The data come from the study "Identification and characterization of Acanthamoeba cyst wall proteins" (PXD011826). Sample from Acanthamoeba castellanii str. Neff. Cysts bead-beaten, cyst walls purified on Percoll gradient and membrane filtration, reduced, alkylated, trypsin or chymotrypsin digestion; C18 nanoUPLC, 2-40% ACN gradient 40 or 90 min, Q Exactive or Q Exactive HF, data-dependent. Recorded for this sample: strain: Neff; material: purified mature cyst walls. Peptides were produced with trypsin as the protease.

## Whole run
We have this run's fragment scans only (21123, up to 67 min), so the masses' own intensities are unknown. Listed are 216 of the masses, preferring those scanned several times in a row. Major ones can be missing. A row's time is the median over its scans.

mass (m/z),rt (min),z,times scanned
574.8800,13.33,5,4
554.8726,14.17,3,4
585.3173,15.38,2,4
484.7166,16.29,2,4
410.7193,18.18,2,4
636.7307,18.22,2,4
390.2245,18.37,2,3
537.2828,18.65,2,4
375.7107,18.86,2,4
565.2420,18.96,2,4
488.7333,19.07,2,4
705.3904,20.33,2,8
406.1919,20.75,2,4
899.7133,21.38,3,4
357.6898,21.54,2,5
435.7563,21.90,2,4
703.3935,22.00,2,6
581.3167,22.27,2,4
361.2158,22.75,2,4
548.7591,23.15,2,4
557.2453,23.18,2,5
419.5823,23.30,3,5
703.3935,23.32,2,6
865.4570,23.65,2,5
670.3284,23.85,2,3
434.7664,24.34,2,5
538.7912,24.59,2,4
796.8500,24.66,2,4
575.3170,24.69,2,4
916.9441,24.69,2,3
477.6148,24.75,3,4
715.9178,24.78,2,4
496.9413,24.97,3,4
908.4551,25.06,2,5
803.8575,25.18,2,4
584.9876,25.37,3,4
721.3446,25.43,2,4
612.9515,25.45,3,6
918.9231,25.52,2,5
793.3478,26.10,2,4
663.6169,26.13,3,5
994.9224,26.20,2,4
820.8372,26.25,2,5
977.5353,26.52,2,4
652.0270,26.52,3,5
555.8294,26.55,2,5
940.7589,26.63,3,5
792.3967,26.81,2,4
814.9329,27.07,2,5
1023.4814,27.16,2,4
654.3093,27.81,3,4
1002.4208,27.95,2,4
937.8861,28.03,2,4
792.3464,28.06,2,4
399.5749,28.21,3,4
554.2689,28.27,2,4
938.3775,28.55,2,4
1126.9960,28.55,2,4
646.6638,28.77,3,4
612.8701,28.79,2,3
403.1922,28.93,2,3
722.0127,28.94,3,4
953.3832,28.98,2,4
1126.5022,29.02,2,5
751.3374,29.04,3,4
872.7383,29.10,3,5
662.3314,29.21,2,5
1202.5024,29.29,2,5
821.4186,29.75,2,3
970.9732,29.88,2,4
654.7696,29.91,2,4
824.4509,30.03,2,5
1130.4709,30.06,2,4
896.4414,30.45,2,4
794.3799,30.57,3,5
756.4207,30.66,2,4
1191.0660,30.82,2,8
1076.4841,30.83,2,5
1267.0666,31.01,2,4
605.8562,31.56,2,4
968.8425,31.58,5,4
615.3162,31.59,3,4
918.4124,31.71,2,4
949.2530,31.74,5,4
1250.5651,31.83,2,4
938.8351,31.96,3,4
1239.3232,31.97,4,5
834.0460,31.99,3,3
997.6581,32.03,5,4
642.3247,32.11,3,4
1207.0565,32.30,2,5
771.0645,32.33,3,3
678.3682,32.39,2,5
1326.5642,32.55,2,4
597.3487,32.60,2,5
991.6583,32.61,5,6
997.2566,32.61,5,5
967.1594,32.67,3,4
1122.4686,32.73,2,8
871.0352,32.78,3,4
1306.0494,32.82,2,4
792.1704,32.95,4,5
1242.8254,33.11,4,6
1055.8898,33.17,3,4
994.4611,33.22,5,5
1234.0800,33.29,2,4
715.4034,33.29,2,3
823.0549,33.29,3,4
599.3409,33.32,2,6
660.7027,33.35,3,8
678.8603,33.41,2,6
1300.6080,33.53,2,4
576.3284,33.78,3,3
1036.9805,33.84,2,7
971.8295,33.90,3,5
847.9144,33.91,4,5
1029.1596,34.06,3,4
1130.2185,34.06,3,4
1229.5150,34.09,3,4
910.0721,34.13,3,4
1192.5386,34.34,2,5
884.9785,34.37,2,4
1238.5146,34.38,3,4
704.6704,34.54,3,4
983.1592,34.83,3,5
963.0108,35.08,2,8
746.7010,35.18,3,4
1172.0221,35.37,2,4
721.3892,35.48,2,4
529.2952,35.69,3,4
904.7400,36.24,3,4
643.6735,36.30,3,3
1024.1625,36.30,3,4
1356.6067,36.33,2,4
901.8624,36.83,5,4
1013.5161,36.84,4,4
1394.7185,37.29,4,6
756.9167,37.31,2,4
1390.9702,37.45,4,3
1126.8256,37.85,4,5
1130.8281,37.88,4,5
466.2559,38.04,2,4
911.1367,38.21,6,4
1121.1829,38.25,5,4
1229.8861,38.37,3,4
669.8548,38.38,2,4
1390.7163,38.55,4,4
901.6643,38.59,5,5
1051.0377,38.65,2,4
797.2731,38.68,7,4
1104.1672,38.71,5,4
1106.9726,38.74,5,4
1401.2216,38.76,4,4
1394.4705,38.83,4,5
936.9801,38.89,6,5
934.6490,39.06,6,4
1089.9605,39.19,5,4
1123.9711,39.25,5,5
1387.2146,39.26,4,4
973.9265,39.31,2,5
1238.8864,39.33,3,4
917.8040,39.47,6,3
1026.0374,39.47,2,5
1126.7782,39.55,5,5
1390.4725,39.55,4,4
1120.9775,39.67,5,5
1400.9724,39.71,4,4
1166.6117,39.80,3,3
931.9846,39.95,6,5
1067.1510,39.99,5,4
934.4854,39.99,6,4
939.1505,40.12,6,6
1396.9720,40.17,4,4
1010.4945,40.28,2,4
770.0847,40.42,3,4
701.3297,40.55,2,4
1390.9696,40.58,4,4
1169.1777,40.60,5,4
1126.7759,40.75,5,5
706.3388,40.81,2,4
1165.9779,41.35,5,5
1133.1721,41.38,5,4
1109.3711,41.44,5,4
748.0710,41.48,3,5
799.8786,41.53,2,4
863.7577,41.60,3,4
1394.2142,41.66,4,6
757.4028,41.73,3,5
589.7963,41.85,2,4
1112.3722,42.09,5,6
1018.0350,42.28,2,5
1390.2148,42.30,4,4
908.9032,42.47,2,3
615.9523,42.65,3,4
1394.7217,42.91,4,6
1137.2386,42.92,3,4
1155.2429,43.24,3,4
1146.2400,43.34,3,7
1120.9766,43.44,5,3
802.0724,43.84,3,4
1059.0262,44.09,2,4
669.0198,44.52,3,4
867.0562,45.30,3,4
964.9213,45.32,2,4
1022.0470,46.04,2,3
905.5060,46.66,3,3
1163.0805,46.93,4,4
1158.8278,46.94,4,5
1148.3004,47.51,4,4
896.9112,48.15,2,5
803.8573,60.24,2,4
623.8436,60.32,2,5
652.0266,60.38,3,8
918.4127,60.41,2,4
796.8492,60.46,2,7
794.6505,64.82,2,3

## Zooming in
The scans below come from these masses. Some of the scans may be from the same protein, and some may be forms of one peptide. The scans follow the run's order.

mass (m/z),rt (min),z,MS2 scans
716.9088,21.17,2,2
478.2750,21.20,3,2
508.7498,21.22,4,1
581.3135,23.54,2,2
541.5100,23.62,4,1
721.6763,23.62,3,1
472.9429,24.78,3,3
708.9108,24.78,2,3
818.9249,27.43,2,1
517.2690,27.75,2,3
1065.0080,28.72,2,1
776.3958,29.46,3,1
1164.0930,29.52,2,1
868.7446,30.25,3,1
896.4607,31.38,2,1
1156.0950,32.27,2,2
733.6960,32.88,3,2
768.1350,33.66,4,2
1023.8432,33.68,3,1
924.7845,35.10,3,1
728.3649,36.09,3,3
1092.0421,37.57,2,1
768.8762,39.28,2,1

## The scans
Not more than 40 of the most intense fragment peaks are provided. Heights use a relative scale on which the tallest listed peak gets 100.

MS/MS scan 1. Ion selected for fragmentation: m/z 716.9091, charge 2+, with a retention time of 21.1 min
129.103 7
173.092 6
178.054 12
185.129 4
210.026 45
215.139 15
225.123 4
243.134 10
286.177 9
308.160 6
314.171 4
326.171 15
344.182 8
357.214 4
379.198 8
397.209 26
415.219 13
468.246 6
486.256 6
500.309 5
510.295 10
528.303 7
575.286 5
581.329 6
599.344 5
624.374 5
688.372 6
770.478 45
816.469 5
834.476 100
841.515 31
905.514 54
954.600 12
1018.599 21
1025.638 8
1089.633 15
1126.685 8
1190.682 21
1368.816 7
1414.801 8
Peptide: ELTALAPSTM[Oxidation]K[Methyl]IK [35%]; alternatively something unlisted [65%]
Protein: Actin-1, putative (ACA1_036280, L8HCZ7), if the peptide is right
Labelled peaks: y_7 at 834.476, y_8 at 905.514, y_9 at 1018.599, y_10 at 1089.633, y_11 at 1190.682, b_2 at 243.134, b_3 at 344.182, b_4 at 415.219, b_5 at 528.303, b_6 at 599.344, y_1-18 at 129.103, y_7-64 at 770.478, y_7-18 at 816.469, y_8-64 at 841.515, y_9-64 at 954.600, y_10-64 at 1025.638, y_11-64 at 1126.685, b_2-18 at 225.123, b_3-18 at 326.171, b_4-18 at 397.209, b_5-18 at 510.295, b_6-18 at 581.329, a_2 at 215.139, a_5 at 500.309, internal-TA at 173.092, internal-AL at 185.129, internal-LTA at 286.177, internal-TALA at 357.214, internal-PSTM[Oxidation]K[Methyl] at 575.286, internal-PSTM[Oxidation]K[Methyl]I at 688.372

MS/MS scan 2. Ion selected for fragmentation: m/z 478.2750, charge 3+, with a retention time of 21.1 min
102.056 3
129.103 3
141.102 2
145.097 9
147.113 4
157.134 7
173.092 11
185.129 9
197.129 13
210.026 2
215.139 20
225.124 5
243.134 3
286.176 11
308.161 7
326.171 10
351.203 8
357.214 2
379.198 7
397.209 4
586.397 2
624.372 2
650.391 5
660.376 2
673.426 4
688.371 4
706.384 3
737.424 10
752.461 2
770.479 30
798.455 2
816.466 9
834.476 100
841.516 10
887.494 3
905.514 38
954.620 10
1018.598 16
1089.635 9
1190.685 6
Peptide: ELTALAPSTM[Oxidation]K[Methyl]IK [85%]; alternatively something unlisted [15%]
Protein: Actin-1, putative (ACA1_036280, L8HCZ7)
Labelled peaks: y_1 at 147.113, y_5 at 650.391, y_6 at 737.424, y_7 at 834.476, y_8 at 905.514, y_9 at 1018.598, y_10 at 1089.635, y_11 at 1190.685, b_2 at 243.134, y_1-18 at 129.103, y_5-64 at 586.397, y_6-64 at 673.426, y_7-64 at 770.479, y_7-18 at 816.466, y_8-64 at 841.516, b_2-18 at 225.124, b_3-18 at 326.171, b_4-18 at 397.209, a_1 at 102.056, a_2 at 215.139, internal-TA-28 at 145.097, internal-AL-28 at 157.134, internal-TA at 173.092, internal-AL at 185.129, internal-LTA at 286.176, internal-TALA at 357.214, internal-PSTM[Oxidation]K[Methyl]I at 688.371

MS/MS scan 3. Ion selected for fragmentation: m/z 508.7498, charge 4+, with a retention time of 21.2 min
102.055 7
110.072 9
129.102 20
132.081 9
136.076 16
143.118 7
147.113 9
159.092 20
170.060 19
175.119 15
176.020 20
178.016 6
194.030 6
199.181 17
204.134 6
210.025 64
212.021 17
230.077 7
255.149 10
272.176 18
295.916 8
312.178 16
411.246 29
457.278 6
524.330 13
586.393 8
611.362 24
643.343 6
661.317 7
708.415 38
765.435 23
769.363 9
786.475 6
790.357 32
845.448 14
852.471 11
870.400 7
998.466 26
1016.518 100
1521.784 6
Peptide: WISKEEYDESGPSIVHR [99%]
Protein: Actin-1, putative (ACA1_036280, L8HCZ7)
Labelled peaks: y_1 at 175.119, y_2 at 312.178, y_3 at 411.246, y_4 at 524.330, y_5 at 611.362, y_6 at 708.415, y_7 at 765.435, y_8 at 852.471, a_2 at 272.176, imm(E) at 102.055, imm(H) at 110.072, imm(Y) at 136.076, imm(W) at 159.092

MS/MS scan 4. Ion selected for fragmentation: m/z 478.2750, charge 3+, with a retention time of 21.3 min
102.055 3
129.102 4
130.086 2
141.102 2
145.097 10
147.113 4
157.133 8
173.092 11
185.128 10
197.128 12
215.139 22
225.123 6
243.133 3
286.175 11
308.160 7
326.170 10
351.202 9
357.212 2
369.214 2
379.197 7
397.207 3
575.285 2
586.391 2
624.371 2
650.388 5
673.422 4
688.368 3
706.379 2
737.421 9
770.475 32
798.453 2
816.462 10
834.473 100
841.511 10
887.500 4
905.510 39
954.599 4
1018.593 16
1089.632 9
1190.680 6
Same precursor as scan 2 and at about the same time. Shared peaks include scan 2's y_1, y_5, y_6, y_7, y_8, y_9, y_10 and y_11.
Peptide: ELTALAPSTM[Oxidation]K[Methyl]IK [85%]; alternatively something unlisted [15%]
Protein: Actin-1, putative (ACA1_036280, L8HCZ7)
Labelled peaks: y_1 at 147.113, y_5 at 650.388, y_6 at 737.421, y_6^2+ at 369.214, y_7 at 834.473, y_8 at 905.510, y_9 at 1018.593, y_10 at 1089.632, y_11 at 1190.680, b_2 at 243.133, y_1-18 at 129.102, y_1-17 at 130.086, y_5-64 at 586.391, y_6-64 at 673.422, y_7-64 at 770.475, y_7-18 at 816.462, y_8-64 at 841.511, y_8-18 at 887.500, y_9-64 at 954.599, b_2-18 at 225.123, b_3-18 at 326.170, b_4-18 at 397.207, a_1 at 102.055, a_2 at 215.139, internal-TA-28 at 145.097, internal-AL-28 at 157.133, internal-TA at 173.092, internal-AL at 185.128, internal-LTA at 286.175, internal-TALA at 357.212, internal-PSTM[Oxidation]K[Methyl] at 575.285, internal-PSTM[Oxidation]K[Methyl]I at 688.368

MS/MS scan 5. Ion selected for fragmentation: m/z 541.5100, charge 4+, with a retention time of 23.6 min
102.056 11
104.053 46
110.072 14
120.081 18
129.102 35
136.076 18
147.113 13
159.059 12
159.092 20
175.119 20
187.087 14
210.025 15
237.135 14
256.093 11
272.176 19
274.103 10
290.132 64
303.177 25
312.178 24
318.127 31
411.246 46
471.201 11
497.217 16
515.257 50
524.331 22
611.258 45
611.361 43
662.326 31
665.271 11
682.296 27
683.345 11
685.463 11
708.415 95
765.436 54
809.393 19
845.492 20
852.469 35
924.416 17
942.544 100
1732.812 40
Compared with scan 3, this peptide measures about 131.04 Da heavier. Recurring here: scan 3's y_1, y_2, y_3, y_4, y_5, y_6, y_7 and y_8.
Peptide: MWISKEEYDESGPSIVHR [99%]
Protein: Actin-1, putative (ACA1_036280, L8HCZ7)
Labelled peaks: y_1 at 175.119, y_2 at 312.178, y_3 at 411.246, y_4 at 524.331, y_5 at 611.361, y_6 at 708.415, y_7 at 765.436, y_8 at 852.469, y_15 at 1732.812, b_2 at 318.127, a_2 at 290.132, internal-VH at 237.135, internal-ESG-18 at 256.093, internal-ESG at 274.103, imm(E) at 102.056, imm(M) at 104.053, imm(H) at 110.072, imm(Y) at 136.076, imm(W) at 159.092

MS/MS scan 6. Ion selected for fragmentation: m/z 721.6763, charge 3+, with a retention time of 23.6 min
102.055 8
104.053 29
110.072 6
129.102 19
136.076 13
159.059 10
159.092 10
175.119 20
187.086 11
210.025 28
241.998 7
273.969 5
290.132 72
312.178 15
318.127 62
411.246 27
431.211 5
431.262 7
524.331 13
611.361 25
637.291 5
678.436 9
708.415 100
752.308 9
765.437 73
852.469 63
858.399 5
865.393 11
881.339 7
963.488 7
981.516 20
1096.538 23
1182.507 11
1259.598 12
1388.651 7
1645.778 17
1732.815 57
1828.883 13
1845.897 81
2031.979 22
Same neutral mass as scan 5, in a different charge state and at about the same time. Shared peaks include scan 5's y_2, y_3, y_4, y_5, y_6, y_7, y_8 and y_15.
Peptide: MWISKEEYDESGPSIVHR [99%]
Protein: Actin-1, putative (ACA1_036280, L8HCZ7)
Labelled peaks: y_1 at 175.119, y_2 at 312.178, y_3 at 411.246, y_4 at 524.331, y_5 at 611.361, y_6 at 708.415, y_7 at 765.437, y_8 at 852.469, y_9 at 981.516, y_10 at 1096.538, y_11 at 1259.598, y_12 at 1388.651, y_14 at 1645.778, y_15 at 1732.815, y_16 at 1845.897, y_17 at 2031.979, b_2 at 318.127, b_3 at 431.211, b_9 at 1182.507, y_15-17^2+ at 858.399, y_16-17 at 1828.883, a_2 at 290.132, imm(E) at 102.055, imm(M) at 104.053, imm(H) at 110.072, imm(Y) at 136.076, imm(W) at 159.092

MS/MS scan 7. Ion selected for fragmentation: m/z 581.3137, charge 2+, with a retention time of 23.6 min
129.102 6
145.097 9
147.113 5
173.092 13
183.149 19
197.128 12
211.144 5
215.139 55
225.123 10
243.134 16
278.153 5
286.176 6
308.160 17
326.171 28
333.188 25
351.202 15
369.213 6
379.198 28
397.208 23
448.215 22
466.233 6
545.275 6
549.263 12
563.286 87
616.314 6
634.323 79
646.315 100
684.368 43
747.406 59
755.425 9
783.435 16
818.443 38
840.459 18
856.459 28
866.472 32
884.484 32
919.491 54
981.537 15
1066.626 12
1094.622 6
Compared with scan 2, this peptide measures about 271.19 Da lighter. Recurring here: that scan's b_2 and y_1. Shifted by that mass: scan 2's y_5 to 379.198 (y_3 here), y_6 to 466.233 (y_4 here), y_7 to 563.286 (y_5 here), y_8 to 634.323 (y_6 here), y_9 to 747.406 (y_7 here).
Peptide: ELTALAPSTMK [99%]
Protein: Actin-1, putative (ACA1_036280, L8HCZ7)
Labelled peaks: y_1 at 147.113, y_2 at 278.153, y_3 at 379.198, y_4 at 466.233, y_5 at 563.286, y_6 at 634.323, y_7 at 747.406, y_8 at 818.443, y_9 at 919.491, b_2 at 243.134, y_1-18 at 129.102, y_5-18 at 545.275, y_6-18 at 616.314, b_2-18 at 225.123, b_3-18 at 326.171, b_4-18 at 397.208, a_2 at 215.139, internal-TA-28 at 145.097, internal-TA at 173.092, internal-LTA at 286.176, internal-LAPS at 369.213

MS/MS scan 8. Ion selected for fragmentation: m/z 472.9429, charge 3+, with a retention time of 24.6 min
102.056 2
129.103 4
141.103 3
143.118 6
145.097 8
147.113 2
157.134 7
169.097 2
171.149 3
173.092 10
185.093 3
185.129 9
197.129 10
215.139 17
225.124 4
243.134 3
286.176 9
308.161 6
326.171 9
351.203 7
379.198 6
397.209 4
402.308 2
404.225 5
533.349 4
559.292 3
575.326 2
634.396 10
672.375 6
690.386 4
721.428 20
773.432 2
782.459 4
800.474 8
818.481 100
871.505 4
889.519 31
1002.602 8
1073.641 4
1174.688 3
Compared with scan 2, this peptide measures about 16.00 Da lighter. The peaks in common include that scan's b_2 and y_1. Moved by the same mass: scan 2's y_5 to 634.396, y_6 to 721.428, y_7 to 818.481, y_8 to 889.519, y_9 to 1002.602.
Peptide: ELTALAPSTMK[Methyl]IK [85%]; alternatively something unlisted [15%]
Protein: Actin-1, putative (ACA1_036280, L8HCZ7)
Labelled peaks: y_1 at 147.113, y_3 at 402.308, y_4 at 533.349, y_5 at 634.396, y_6 at 721.428, y_7 at 818.481, y_8 at 889.519, y_9 at 1002.602, y_10 at 1073.641, y_11 at 1174.688, b_2 at 243.134, y_1-18 at 129.103, y_7-18 at 800.474, y_8-18 at 871.505, b_2-18 at 225.124, b_3-18 at 326.171, b_4-18 at 397.209, a_1 at 102.056, a_2 at 215.139, internal-AP-28 at 141.103, internal-TA-28 at 145.097, internal-AL-28 at 157.134, internal-AP at 169.097, internal-TA at 173.092, internal-PS at 185.093, internal-AL at 185.129, internal-LTA at 286.176, internal-PSTMK[Methyl] at 559.292, internal-PSTMK[Methyl]I at 672.375

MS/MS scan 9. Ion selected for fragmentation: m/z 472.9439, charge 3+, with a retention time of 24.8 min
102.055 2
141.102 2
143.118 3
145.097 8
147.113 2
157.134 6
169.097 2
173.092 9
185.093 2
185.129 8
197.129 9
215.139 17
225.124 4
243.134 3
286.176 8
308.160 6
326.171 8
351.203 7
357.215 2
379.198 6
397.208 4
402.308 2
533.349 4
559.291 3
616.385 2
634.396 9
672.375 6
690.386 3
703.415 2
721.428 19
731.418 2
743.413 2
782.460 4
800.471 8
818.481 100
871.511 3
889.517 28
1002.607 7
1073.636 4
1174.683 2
The same precursor as scan 8 and at about the same time. Recurring here: that scan's y_4, y_5, y_6, y_7, y_8, y_9, y_10 and y_11.
Peptide: ELTALAPSTMK[Methyl]IK [80%]; alternatively ELTALAPSTMKIK[Methyl] [10%]
The peaks do not settle the modification site.
Protein: Actin-1, putative (ACA1_036280, L8HCZ7)
Labelled peaks (best match): y_1 at 147.113, y_3 at 402.308, y_4 at 533.349, y_5 at 634.396, y_6 at 721.428, y_7 at 818.481, y_8 at 889.517, y_9 at 1002.607, y_10 at 1073.636, y_11 at 1174.683, b_2 at 243.134, y_5-18 at 616.385, y_6-18 at 703.415, y_7-18 at 800.471, y_8-18 at 871.511, b_2-18 at 225.124, b_3-18 at 326.171, b_4-18 at 397.208, a_1 at 102.055, a_2 at 215.139, internal-AP-28 at 141.102, internal-TA-28 at 145.097, internal-AL-28 at 157.134, internal-AP at 169.097, internal-TA at 173.092, internal-PS at 185.093, internal-AL at 185.129, internal-LTA at 286.176, internal-TALA at 357.215, internal-PSTMK[Methyl] at 559.291, internal-PSTMK[Methyl]I at 672.375

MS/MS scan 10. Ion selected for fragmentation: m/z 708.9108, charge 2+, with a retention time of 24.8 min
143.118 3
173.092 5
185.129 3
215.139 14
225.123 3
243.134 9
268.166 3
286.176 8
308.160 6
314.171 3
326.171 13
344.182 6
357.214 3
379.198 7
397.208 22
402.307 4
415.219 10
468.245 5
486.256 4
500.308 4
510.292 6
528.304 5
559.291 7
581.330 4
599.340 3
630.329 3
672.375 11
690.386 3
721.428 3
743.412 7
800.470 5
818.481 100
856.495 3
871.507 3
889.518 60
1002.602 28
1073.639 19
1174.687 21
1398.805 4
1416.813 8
Peptide: ELTALAPSTMKIK[Methyl] [45%]; alternatively ELTALAPSTMK[Methyl]IK [40%]
The peaks do not settle the modification site.
Protein: Actin-1, putative (ACA1_036280, L8HCZ7)
Labelled peaks (best match): y_3 at 402.307, y_6 at 721.428, y_7 at 818.481, y_8 at 889.518, y_9 at 1002.602, y_10 at 1073.639, y_11 at 1174.687, b_2 at 243.134, b_3 at 344.182, b_4 at 415.219, b_5 at 528.304, b_6 at 599.340, y_1-18 at 143.118, y_7-18 at 800.470, y_8-18 at 871.507, b_2-18 at 225.123, b_3-18 at 326.171, b_4-18 at 397.208, b_5-18 at 510.292, b_6-18 at 581.330, a_2 at 215.139, a_5 at 500.308, parent at 1416.813, internal-TA at 173.092, internal-AL at 185.129, internal-LTA-18 at 268.166, internal-LTA at 286.176, internal-TALA at 357.214

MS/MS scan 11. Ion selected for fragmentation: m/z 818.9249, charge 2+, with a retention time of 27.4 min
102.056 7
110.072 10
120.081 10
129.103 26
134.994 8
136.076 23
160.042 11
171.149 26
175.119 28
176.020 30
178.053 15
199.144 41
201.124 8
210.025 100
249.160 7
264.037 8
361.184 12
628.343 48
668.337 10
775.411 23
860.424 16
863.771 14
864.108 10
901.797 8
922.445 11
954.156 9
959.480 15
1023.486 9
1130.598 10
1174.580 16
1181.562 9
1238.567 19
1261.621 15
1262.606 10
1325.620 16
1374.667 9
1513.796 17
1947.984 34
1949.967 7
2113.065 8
Peptide: VVLSGGTTM[Oxidation]FPGIADR [99%]
Protein: Actin-1, putative (ACA1_036280, L8HCZ7)
Labelled peaks: y_1 at 175.119, y_3 at 361.184, y_6 at 628.343, y_7 at 775.411, y_8 at 922.445, y_9 at 1023.486, y_11 at 1181.562, y_13 at 1325.620, b_2 at 199.144, y_12-64 at 1174.580, y_13-64 at 1261.621, a_2 at 171.149, imm(F) at 120.081

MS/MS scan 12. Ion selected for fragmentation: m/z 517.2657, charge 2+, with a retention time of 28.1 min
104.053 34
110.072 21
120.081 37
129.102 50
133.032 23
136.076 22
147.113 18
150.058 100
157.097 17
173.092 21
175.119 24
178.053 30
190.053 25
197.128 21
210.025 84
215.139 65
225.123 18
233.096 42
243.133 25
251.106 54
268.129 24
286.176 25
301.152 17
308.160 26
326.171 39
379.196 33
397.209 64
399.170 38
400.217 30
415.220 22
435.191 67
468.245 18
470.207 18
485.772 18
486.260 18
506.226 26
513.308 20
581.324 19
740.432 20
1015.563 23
Relative to scan 7, the neutral mass is about 128.10 Da lighter. Shared peaks include scan 7's b_2. Moved by the same mass: that scan's y_2 to 150.058 (y_1 here), y_3 to 251.106 (y_2 here), y_5 to 435.191 (y_4 here), y_6 to 506.226 (y_5 here).
Peptide: ELTALAPSTM [99%]
Protein: Actin-1, putative (ACA1_036280, L8HCZ7)
Labelled peaks: y_1 at 150.058, y_2 at 251.106, y_4 at 435.191, y_5 at 506.226, b_2 at 243.133, b_4 at 415.220, y_2-18 at 233.096, b_2-18 at 225.123, b_3-18 at 326.171, b_4-18 at 397.209, b_6-18 at 581.324, a_2 at 215.139, internal-TA at 173.092, internal-LTA at 286.176, imm(M) at 104.053

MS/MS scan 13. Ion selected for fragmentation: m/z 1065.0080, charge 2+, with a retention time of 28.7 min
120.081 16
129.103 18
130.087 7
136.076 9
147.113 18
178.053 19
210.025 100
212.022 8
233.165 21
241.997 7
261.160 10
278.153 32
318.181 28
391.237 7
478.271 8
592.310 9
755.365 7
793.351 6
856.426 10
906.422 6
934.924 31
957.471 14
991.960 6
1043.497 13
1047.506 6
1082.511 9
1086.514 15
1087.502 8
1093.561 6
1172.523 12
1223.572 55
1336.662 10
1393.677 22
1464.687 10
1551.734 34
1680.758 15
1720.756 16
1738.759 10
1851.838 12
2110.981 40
Peptide: FLGMESAGIHETTYNSIMK [99%]
Protein: Actin-1, putative (ACA1_036280, L8HCZ7)
Labelled peaks: y_1 at 147.113, y_2 at 278.153, y_3 at 391.237, y_4 at 478.271, y_5 at 592.310, y_6 at 755.365, y_7 at 856.426, y_8 at 957.471, y_9 at 1086.514, y_10 at 1223.572, y_11 at 1336.662, y_12 at 1393.677, y_13 at 1464.687, y_14 at 1551.734, y_15 at 1680.758, y_17^2+ at 934.924, b_2 at 261.160, b_3 at 318.181, b_8 at 793.351, b_9 at 906.422, b_10 at 1043.497, b_11 at 1172.523, b_16 at 1738.759, b_17 at 1851.838, b_18^2+ at 991.960, y_1-18 at 129.103, y_1-17 at 130.087, b_16-18 at 1720.756, a_2 at 233.165, imm(F) at 120.081, imm(Y) at 136.076

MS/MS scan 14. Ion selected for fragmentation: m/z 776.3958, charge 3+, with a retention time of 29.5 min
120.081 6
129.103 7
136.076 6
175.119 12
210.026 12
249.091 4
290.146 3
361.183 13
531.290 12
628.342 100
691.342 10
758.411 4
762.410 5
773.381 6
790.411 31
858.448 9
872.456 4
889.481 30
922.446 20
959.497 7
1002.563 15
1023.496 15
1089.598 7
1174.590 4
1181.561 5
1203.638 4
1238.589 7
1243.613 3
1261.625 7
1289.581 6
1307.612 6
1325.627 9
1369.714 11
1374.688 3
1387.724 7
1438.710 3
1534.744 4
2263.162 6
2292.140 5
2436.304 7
Relative to scan 11, this peptide measures about 690.33 Da heavier. The peaks in common include that scan's y_1, y_3, y_6, y_8, y_9, y_11 and y_13. Moved by the same mass: scan 11's b_2 to 889.481 (b_8 here).
Peptide: KDLYGNVVLSGGTTM[Oxidation]FPGIADR [99%]
Protein: Actin-1, putative (ACA1_036280, L8HCZ7)
Labelled peaks: y_1 at 175.119, y_2 at 290.146, y_3 at 361.183, y_5 at 531.290, y_6 at 628.342, y_8 at 922.446, y_9 at 1023.496, y_11 at 1181.561, y_12 at 1238.589, y_13 at 1325.627, y_14 at 1438.710, b_6 at 691.342, b_7 at 790.411, b_8 at 889.481, b_9 at 1002.563, b_10 at 1089.598, b_12 at 1203.638, y_8-64 at 858.448, y_9-64 at 959.497, y_12-64 at 1174.590, y_13-64 at 1261.625, y_13-18 at 1307.612, b_7-17 at 773.381, b_8-17 at 872.456, b_14-18 at 1387.724, internal-TM[Oxidation] at 249.091, imm(F) at 120.081, imm(Y) at 136.076

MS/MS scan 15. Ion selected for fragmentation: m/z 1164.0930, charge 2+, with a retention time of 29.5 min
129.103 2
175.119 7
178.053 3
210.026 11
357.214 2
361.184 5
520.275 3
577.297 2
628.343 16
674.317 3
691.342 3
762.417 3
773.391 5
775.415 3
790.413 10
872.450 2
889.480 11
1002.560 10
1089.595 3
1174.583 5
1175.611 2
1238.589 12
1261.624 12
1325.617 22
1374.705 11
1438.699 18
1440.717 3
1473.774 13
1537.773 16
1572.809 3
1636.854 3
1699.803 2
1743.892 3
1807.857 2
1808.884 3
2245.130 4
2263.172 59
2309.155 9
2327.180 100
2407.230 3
The same neutral mass as scan 14, in a different charge state and at about the same time. Shared peaks include scan 14's b_9, b_10, y_1, y_3, y_6, y_12, y_13 and y_14.
Peptide: KDLYGNVVLSGGTTM[Oxidation]FPGIADR [99%]
Protein: Actin-1, putative (ACA1_036280, L8HCZ7)
Labelled peaks: y_1 at 175.119, y_3 at 361.184, y_6 at 628.343, y_7 at 775.415, y_12 at 1238.589, y_13 at 1325.617, y_14 at 1438.699, y_15 at 1537.773, y_16 at 1636.854, b_3 at 357.214, b_4 at 520.275, b_5 at 577.297, b_6 at 691.342, b_7 at 790.413, b_8 at 889.480, b_9 at 1002.560, b_10 at 1089.595, y_12-64 at 1174.583, y_13-64 at 1261.624, y_14-64 at 1374.705, y_15-64 at 1473.774, b_6-17 at 674.317, b_7-17 at 773.391, b_8-17 at 872.450, a_7 at 762.417, parent at 2327.180

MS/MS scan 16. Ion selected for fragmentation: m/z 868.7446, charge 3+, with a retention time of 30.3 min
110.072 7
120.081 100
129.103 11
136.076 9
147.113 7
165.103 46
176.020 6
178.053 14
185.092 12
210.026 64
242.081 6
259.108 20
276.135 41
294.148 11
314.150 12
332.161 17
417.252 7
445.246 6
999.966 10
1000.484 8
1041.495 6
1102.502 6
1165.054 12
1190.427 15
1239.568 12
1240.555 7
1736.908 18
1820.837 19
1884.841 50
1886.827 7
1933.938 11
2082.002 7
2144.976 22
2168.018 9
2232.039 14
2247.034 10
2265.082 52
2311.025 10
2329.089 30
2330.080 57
Peptide: FQPSFLGMESAGIHETTYNSIM[Oxidation]K [90%]
Protein: Actin-1, putative (ACA1_036280, L8HCZ7)
Labelled peaks: y_1 at 147.113, y_2 at 294.148, y_9 at 1102.502, y_10 at 1239.568, y_17 at 1884.841, y_19 at 2144.976, y_20 at 2232.039, y_21 at 2329.089, y_21^2+ at 1165.054, b_2 at 276.135, y_1-18 at 129.103, y_18-64 at 1933.938, y_21-64 at 2265.082, b_2-17 at 259.108, internal-PS at 185.092, internal-PSF-18 at 314.150, internal-PSF at 332.161, internal-PSFL at 445.246, imm(H) at 110.072, imm(F) at 120.081, imm(Y) at 136.076, y_21 M+1 at 2330.080

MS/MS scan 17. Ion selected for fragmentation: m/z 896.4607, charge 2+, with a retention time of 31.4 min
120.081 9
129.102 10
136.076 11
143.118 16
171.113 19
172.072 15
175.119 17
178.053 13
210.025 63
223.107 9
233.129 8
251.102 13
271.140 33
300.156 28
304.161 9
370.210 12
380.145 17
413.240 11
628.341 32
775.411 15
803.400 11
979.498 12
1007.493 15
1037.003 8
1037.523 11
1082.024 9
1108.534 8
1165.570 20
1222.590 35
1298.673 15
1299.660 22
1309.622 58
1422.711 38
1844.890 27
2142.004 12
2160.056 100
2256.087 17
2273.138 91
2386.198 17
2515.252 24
Relative to scan 11, the neutral mass is about 155.07 Da heavier. Recurring here: that scan's y_1, y_6 and y_7.
Peptide: GNVVLSGGTTMFPGIADR [99%]
Protein: Actin-1, putative (ACA1_036280, L8HCZ7)
Labelled peaks: y_1 at 175.119, y_6 at 628.341, y_7 at 775.411, y_9 at 1007.493, y_11 at 1165.570, y_12 at 1222.590, y_13 at 1309.622, y_14 at 1422.711, b_2 at 172.072, b_3 at 271.140, b_4 at 370.210, internal-IAD at 300.156, imm(F) at 120.081

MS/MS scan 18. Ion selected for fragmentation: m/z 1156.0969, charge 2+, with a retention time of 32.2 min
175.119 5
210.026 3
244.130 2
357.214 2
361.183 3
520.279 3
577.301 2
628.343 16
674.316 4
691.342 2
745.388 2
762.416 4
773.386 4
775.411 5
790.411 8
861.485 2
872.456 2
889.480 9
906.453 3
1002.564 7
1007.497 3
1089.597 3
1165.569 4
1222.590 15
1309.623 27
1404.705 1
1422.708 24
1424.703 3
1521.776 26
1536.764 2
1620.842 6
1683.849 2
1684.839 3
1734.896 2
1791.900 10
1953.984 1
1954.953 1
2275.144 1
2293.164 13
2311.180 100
Relative to scan 14, this peptide measures about 15.99 Da lighter. Shared peaks include scan 14's b_6, b_7, b_8, b_9, b_10, y_1, y_3 and y_6. Shifted by that mass: scan 14's y_8 to 906.453, y_9 to 1007.497, y_11 to 1165.569, y_12 to 1222.590, y_13 to 1309.623.
Peptide: KDLYGNVVLSGGTTMFPGIADR [99%]
Protein: Actin-1, putative (ACA1_036280, L8HCZ7)
Labelled peaks: y_1 at 175.119, y_3 at 361.183, y_6 at 628.343, y_7 at 775.411, y_8 at 906.453, y_9 at 1007.497, y_11 at 1165.569, y_12 at 1222.590, y_13 at 1309.623, y_14 at 1422.708, y_15 at 1521.776, y_16 at 1620.842, y_17 at 1734.896, y_18 at 1791.900, b_2 at 244.130, b_3 at 357.214, b_4 at 520.279, b_5 at 577.301, b_6 at 691.342, b_7 at 790.411, b_8 at 889.480, b_9 at 1002.564, b_10 at 1089.597, b_15 at 1536.764, b_16 at 1683.849, y_14-18 at 1404.705, b_6-17 at 674.316, b_7-17 at 773.386, b_8-17 at 872.456, a_7 at 762.416, a_8 at 861.485, parent at 2311.180, b_16 M+1 at 1684.839

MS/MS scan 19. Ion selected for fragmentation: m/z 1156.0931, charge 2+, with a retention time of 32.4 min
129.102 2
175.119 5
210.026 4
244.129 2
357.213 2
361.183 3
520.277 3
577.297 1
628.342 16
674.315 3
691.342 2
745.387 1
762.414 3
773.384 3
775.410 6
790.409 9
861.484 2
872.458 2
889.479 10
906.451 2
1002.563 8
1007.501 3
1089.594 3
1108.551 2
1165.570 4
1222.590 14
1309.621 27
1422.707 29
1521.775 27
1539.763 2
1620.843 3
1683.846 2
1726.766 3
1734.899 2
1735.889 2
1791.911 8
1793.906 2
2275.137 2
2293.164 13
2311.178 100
Same precursor as scan 18 and at about the same time. The peaks in common include that scan's y_11, y_12, y_13, y_14, y_15, y_16, y_17 and y_18.
Peptide: KDLYGNVVLSGGTTMFPGIADR [99%]
Protein: Actin-1, putative (ACA1_036280, L8HCZ7)
Labelled peaks: y_1 at 175.119, y_3 at 361.183, y_6 at 628.342, y_7 at 775.410, y_8 at 906.451, y_9 at 1007.501, y_10 at 1108.551, y_11 at 1165.570, y_12 at 1222.590, y_13 at 1309.621, y_14 at 1422.707, y_15 at 1521.775, y_16 at 1620.843, y_17 at 1734.899, y_18 at 1791.911, b_2 at 244.129, b_3 at 357.213, b_4 at 520.277, b_5 at 577.297, b_6 at 691.342, b_7 at 790.409, b_8 at 889.479, b_9 at 1002.563, b_10 at 1089.594, b_16 at 1683.846, b_6-17 at 674.315, b_7-17 at 773.384, b_8-17 at 872.458, a_7 at 762.414, a_8 at 861.484, parent at 2311.178, y_17 M+1 at 1735.889

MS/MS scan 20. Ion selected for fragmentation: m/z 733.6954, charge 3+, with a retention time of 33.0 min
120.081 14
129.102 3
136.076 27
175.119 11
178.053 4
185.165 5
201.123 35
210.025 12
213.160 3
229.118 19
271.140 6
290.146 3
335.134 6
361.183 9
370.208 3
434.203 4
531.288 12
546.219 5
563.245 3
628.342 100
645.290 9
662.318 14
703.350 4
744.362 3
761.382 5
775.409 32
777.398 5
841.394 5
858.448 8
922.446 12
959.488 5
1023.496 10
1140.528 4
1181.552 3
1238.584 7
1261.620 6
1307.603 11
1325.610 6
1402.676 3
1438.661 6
Relative to scan 14, this peptide measures about 128.10 Da lighter. The peaks in common include scan 14's y_3, y_5, y_6, y_8, y_9, y_11, y_12 and y_13. Moved by the same mass: scan 14's b_6 to 563.245 (b_5 here), b_7 to 662.318 (b_6 here), b_8 to 761.382 (b_7 here).
Peptide: DLYGNVVLSGGTTM[Oxidation]FPGIADR [99%]
Protein: Actin-1, putative (ACA1_036280, L8HCZ7)
Labelled peaks: y_1 at 175.119, y_2 at 290.146, y_3 at 361.183, y_5 at 531.288, y_6 at 628.342, y_7 at 775.409, y_8 at 922.446, y_9 at 1023.496, y_11 at 1181.552, y_12 at 1238.584, y_13 at 1325.610, b_2 at 229.118, b_5 at 563.245, b_6 at 662.318, b_7 at 761.382, y_8-64 at 858.448, y_9-64 at 959.488, y_13-64 at 1261.620, y_13-18 at 1307.603, b_5-17 at 546.219, b_6-17 at 645.290, b_7-17 at 744.362, a_2 at 201.123, internal-VL-28 at 185.165, internal-VL at 213.160, internal-GNV at 271.140, internal-YGN at 335.134, internal-GNVV at 370.208, internal-YGNV at 434.203, imm(F) at 120.081, imm(Y) at 136.076

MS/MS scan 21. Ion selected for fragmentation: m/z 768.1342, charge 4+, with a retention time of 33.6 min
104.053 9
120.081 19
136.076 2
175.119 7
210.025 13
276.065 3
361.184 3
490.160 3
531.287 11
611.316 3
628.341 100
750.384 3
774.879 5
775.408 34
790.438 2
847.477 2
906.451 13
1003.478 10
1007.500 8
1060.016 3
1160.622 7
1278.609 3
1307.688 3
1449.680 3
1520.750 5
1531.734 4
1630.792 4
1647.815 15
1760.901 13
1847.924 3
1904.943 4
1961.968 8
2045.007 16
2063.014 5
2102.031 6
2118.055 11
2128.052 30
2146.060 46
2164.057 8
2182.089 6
Compared with scan 18, the neutral mass is about 758.33 Da heavier. Shared peaks include scan 18's y_1, y_3, y_6, y_7, y_8 and y_9. Shifted by that mass: that scan's b_4 to 1278.609 (b_10 here), b_6 to 1449.680 (b_12 here), b_8 to 1647.815 (b_14 here), b_9 to 1760.901 (b_15 here), b_10 to 1847.924 (b_16 here).
Peptide: C[Carbamidomethyl]DVDIRKDLYGNVVLSGGTTMFPGIADR [99%]
Protein: Actin-1, putative (ACA1_036280, L8HCZ7)
Labelled peaks: y_1 at 175.119, y_3 at 361.184, y_5 at 531.287, y_6 at 628.341, y_7 at 775.408, y_8 at 906.451, y_9 at 1007.500, b_2 at 276.065, b_4 at 490.160, b_10 at 1278.609, b_12 at 1449.680, b_13^2+ at 774.879, b_14 at 1647.815, b_15 at 1760.901, b_16 at 1847.924, b_17 at 1904.943, b_18 at 1961.968, b_19 at 2063.014, b_20 at 2164.057, y_6-17 at 611.316, b_13-17 at 1531.734, b_14-17 at 1630.792, b_19-18 at 2045.007, b_20-18 at 2146.060, imm(M) at 104.053, imm(F) at 120.081, imm(Y) at 136.076

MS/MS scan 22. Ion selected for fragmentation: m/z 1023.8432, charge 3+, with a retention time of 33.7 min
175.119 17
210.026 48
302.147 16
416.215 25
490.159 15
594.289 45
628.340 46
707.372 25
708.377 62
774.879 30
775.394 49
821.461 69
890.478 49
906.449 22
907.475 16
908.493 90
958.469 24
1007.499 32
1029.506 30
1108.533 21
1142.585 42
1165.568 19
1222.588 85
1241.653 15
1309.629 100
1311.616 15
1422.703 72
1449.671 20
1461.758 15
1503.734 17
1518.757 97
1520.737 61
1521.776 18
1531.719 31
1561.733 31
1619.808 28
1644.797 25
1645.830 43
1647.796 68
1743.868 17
The same neutral mass as scan 21, at another charge and at about the same time. Shared peaks include that scan's b_4, b_12, b_13^2+, b_14, y_1, y_6, y_8 and y_9.
Peptide: C[Carbamidomethyl]DVDIRKDLYGNVVLSGGTTMFPGIADR [90%]
Protein: Actin-1, putative (ACA1_036280, L8HCZ7)
Labelled peaks: y_1 at 175.119, y_6 at 628.340, y_8 at 906.449, y_9 at 1007.499, y_10 at 1108.533, y_11 at 1165.568, y_12 at 1222.588, y_13 at 1309.629, y_14 at 1422.703, y_15 at 1521.776, b_4 at 490.159, b_12 at 1449.671, b_13^2+ at 774.879, b_14 at 1647.796, b_13-17 at 1531.719, b_15-17 at 1743.868, internal-FPG at 302.147

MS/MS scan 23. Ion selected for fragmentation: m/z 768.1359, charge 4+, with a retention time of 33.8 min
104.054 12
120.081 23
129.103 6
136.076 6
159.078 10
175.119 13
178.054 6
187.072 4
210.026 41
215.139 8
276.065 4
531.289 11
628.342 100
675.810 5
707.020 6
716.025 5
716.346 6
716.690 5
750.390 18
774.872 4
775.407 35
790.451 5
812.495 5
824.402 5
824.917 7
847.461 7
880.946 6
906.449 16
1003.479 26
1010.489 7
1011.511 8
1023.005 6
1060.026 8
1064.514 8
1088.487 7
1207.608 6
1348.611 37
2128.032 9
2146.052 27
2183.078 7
Same neutral mass as scan 22, at another charge and at about the same time. Shared peaks include scan 22's b_13^2+, y_1, y_6 and y_8.
Peptide: C[Carbamidomethyl]DVDIRKDLYGNVVLSGGTTMFPGIADR [90%]
Protein: Actin-1, putative (ACA1_036280, L8HCZ7)
Labelled peaks: y_1 at 175.119, y_5 at 531.289, y_6 at 628.342, y_7 at 775.407, y_8 at 906.449, y_21 at 2183.078, b_2 at 276.065, b_13^2+ at 774.872, b_14^2+ at 824.402, b_15^2+ at 880.946, b_12-18^2+ at 716.346, b_19-18^2+ at 1023.005, b_20-18 at 2146.052, internal-GT at 159.078, internal-AD at 187.072, imm(M) at 104.054, imm(F) at 120.081, imm(Y) at 136.076

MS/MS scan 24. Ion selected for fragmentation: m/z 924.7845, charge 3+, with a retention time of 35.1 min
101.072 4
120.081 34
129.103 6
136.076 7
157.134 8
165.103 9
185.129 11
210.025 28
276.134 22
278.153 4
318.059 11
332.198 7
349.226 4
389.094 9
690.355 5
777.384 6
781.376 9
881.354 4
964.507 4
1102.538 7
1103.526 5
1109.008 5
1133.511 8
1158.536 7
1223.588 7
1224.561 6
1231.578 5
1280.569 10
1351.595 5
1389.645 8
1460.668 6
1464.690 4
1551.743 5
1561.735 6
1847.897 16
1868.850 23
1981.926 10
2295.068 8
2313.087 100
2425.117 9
Peptide: ALFQPSFLGMESAGIHETTYNSIMK [90%]
Protein: Actin-1, putative (ACA1_036280, L8HCZ7)
Labelled peaks: y_2 at 278.153, y_14 at 1551.743, y_17 at 1868.850, y_18 at 1981.926, y_21 at 2313.087, b_2 at 185.129, b_3 at 332.198, b_21 at 2295.068, y_1-18 at 129.103, a_2 at 157.134, internal-FQ at 276.134, imm(Q) at 101.072, imm(F) at 120.081, imm(Y) at 136.076

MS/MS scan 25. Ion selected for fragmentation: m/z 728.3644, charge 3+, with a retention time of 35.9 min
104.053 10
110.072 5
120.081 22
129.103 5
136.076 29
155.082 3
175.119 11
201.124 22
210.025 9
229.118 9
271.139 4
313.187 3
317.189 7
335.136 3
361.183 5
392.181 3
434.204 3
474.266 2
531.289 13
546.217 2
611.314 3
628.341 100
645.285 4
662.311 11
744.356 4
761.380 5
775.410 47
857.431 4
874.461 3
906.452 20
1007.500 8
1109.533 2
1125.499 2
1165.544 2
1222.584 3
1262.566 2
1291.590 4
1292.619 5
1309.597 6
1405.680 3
Against scan 20, the neutral mass is about 15.99 Da lighter. Recurring here: that scan's b_2, b_6, b_7, y_1, y_3, y_5, y_6 and y_7. Moved by the same mass: that scan's y_8 to 906.452, y_9 to 1007.500, y_12 to 1222.584.
Peptide: DLYGNVVLSGGTTMFPGIADR [99%]
Protein: Actin-1, putative (ACA1_036280, L8HCZ7)
Labelled peaks: y_1 at 175.119, y_3 at 361.183, y_4 at 474.266, y_5 at 531.289, y_6 at 628.341, y_7 at 775.410, y_8 at 906.452, y_9 at 1007.500, y_12 at 1222.584, b_2 at 229.118, b_3 at 392.181, b_6 at 662.311, b_7 at 761.380, b_8 at 874.461, y_6-17 at 611.314, y_14-17 at 1405.680, b_5-17 at 546.217, b_6-17 at 645.285, b_7-17 at 744.356, b_8-17 at 857.431, a_2 at 201.124, internal-PG at 155.082, internal-GNV at 271.139, internal-NVV at 313.187, internal-YGN at 335.136, internal-YGNV at 434.204, imm(M) at 104.053, imm(F) at 120.081, imm(Y) at 136.076

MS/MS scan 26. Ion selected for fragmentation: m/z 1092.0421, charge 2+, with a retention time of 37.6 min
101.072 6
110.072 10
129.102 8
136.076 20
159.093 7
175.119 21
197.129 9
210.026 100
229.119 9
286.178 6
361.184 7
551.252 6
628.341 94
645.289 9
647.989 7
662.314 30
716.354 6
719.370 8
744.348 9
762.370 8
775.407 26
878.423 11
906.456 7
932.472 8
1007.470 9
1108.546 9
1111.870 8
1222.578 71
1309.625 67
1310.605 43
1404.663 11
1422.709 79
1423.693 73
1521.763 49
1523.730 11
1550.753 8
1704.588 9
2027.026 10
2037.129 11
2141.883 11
The same neutral mass as scan 25, in a different charge state, but 2 min later. Recurring here: scan 25's b_2, b_6, y_1, y_3, y_6, y_7, y_8 and y_12.
Peptide: DLYGNVVLSGGTTMFPGIADR [99%]
Protein: Actin-1, putative (ACA1_036280, L8HCZ7)
Labelled peaks: y_1 at 175.119, y_3 at 361.184, y_6 at 628.341, y_7 at 775.407, y_8 at 906.456, y_10 at 1108.546, y_12 at 1222.578, y_13 at 1309.625, y_14 at 1422.709, y_15 at 1521.763, b_2 at 229.119, b_6 at 662.314, b_6-17 at 645.289, b_7-17 at 744.348, imm(Y) at 136.076

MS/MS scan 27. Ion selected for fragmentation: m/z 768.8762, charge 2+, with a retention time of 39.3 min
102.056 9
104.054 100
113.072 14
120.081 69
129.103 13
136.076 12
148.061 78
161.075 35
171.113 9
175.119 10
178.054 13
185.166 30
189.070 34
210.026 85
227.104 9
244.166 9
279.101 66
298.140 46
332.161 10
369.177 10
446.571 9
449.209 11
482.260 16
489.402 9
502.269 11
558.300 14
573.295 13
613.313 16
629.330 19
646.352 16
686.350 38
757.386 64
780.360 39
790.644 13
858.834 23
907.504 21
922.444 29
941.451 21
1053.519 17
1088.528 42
Peptide: APEALFQPSFLGME [99%]
Protein: Actin-1, putative (ACA1_036280, L8HCZ7)
Labelled peaks: y_1 at 148.061, y_2 at 279.101, y_4 at 449.209, y_7 at 780.360, b_3 at 298.140, b_4 at 369.177, b_5 at 482.260, b_6 at 629.330, b_7 at 757.386, internal-GM-28 at 161.075, internal-LG at 171.113, internal-GM at 189.070, internal-PE at 227.104, internal-PSF at 332.161, internal-PSFLG at 502.269, internal-PEALFQ at 686.350, imm(E) at 102.056, imm(M) at 104.054, imm(F) at 120.081

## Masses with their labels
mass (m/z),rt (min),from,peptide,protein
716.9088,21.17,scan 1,ELTALAPSTM[Oxidation]K[Methyl]IK (only a guess),"Actin-1, putative (L8HCZ7), if the peptide is right"
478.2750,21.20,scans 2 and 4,ELTALAPSTM[Oxidation]K[Methyl]IK,"Actin-1, putative (L8HCZ7)"
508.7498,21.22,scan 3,WISKEEYDESGPSIVHR,"Actin-1, putative (L8HCZ7)"
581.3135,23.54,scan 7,ELTALAPSTMK,"Actin-1, putative (L8HCZ7)"
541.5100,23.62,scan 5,MWISKEEYDESGPSIVHR,"Actin-1, putative (L8HCZ7)"
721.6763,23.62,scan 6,MWISKEEYDESGPSIVHR,"Actin-1, putative (L8HCZ7)"
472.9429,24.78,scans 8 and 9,ELTALAPSTMK[Methyl]IK,"Actin-1, putative (L8HCZ7)"
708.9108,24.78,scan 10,ELTALAPSTMKIK[Methyl] (site uncertain),"Actin-1, putative (L8HCZ7)"
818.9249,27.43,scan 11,VVLSGGTTM[Oxidation]FPGIADR,"Actin-1, putative (L8HCZ7)"
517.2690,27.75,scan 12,ELTALAPSTM,"Actin-1, putative (L8HCZ7)"
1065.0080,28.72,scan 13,FLGMESAGIHETTYNSIMK,"Actin-1, putative (L8HCZ7)"
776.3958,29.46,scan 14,KDLYGNVVLSGGTTM[Oxidation]FPGIADR,"Actin-1, putative (L8HCZ7)"
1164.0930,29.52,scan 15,KDLYGNVVLSGGTTM[Oxidation]FPGIADR,"Actin-1, putative (L8HCZ7)"
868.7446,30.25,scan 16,FQPSFLGMESAGIHETTYNSIM[Oxidation]K,"Actin-1, putative (L8HCZ7)"
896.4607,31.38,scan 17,GNVVLSGGTTMFPGIADR,"Actin-1, putative (L8HCZ7)"
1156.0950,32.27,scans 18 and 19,KDLYGNVVLSGGTTMFPGIADR,"Actin-1, putative (L8HCZ7)"
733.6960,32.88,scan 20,DLYGNVVLSGGTTM[Oxidation]FPGIADR,"Actin-1, putative (L8HCZ7)"
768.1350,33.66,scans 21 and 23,C[Carbamidomethyl]DVDIRKDLYGNVVLSGGTTMFPGIADR,"Actin-1, putative (L8HCZ7)"
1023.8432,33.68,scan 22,C[Carbamidomethyl]DVDIRKDLYGNVVLSGGTTMFPGIADR,"Actin-1, putative (L8HCZ7)"
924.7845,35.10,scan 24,ALFQPSFLGMESAGIHETTYNSIMK,"Actin-1, putative (L8HCZ7)"
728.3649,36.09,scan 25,DLYGNVVLSGGTTMFPGIADR,"Actin-1, putative (L8HCZ7)"
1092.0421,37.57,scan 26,DLYGNVVLSGGTTMFPGIADR,"Actin-1, putative (L8HCZ7)"
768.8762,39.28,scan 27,APEALFQPSFLGME,"Actin-1, putative (L8HCZ7)"

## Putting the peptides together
- Scans 2, 3, 4, 5, 6, 7, 8, 9, 10, 11, 12, 13, 14, 15, 16, 17, 18, 19, 20, 21, 22, 23, 24, 25, 26 and 27: 14 peptides of Actin-1, putative (ACA1_036280, L8HCZ7). These scans cover residues 257-312, 316-328 and 355-372 of its 375 residues. Scan 1 may belong here too.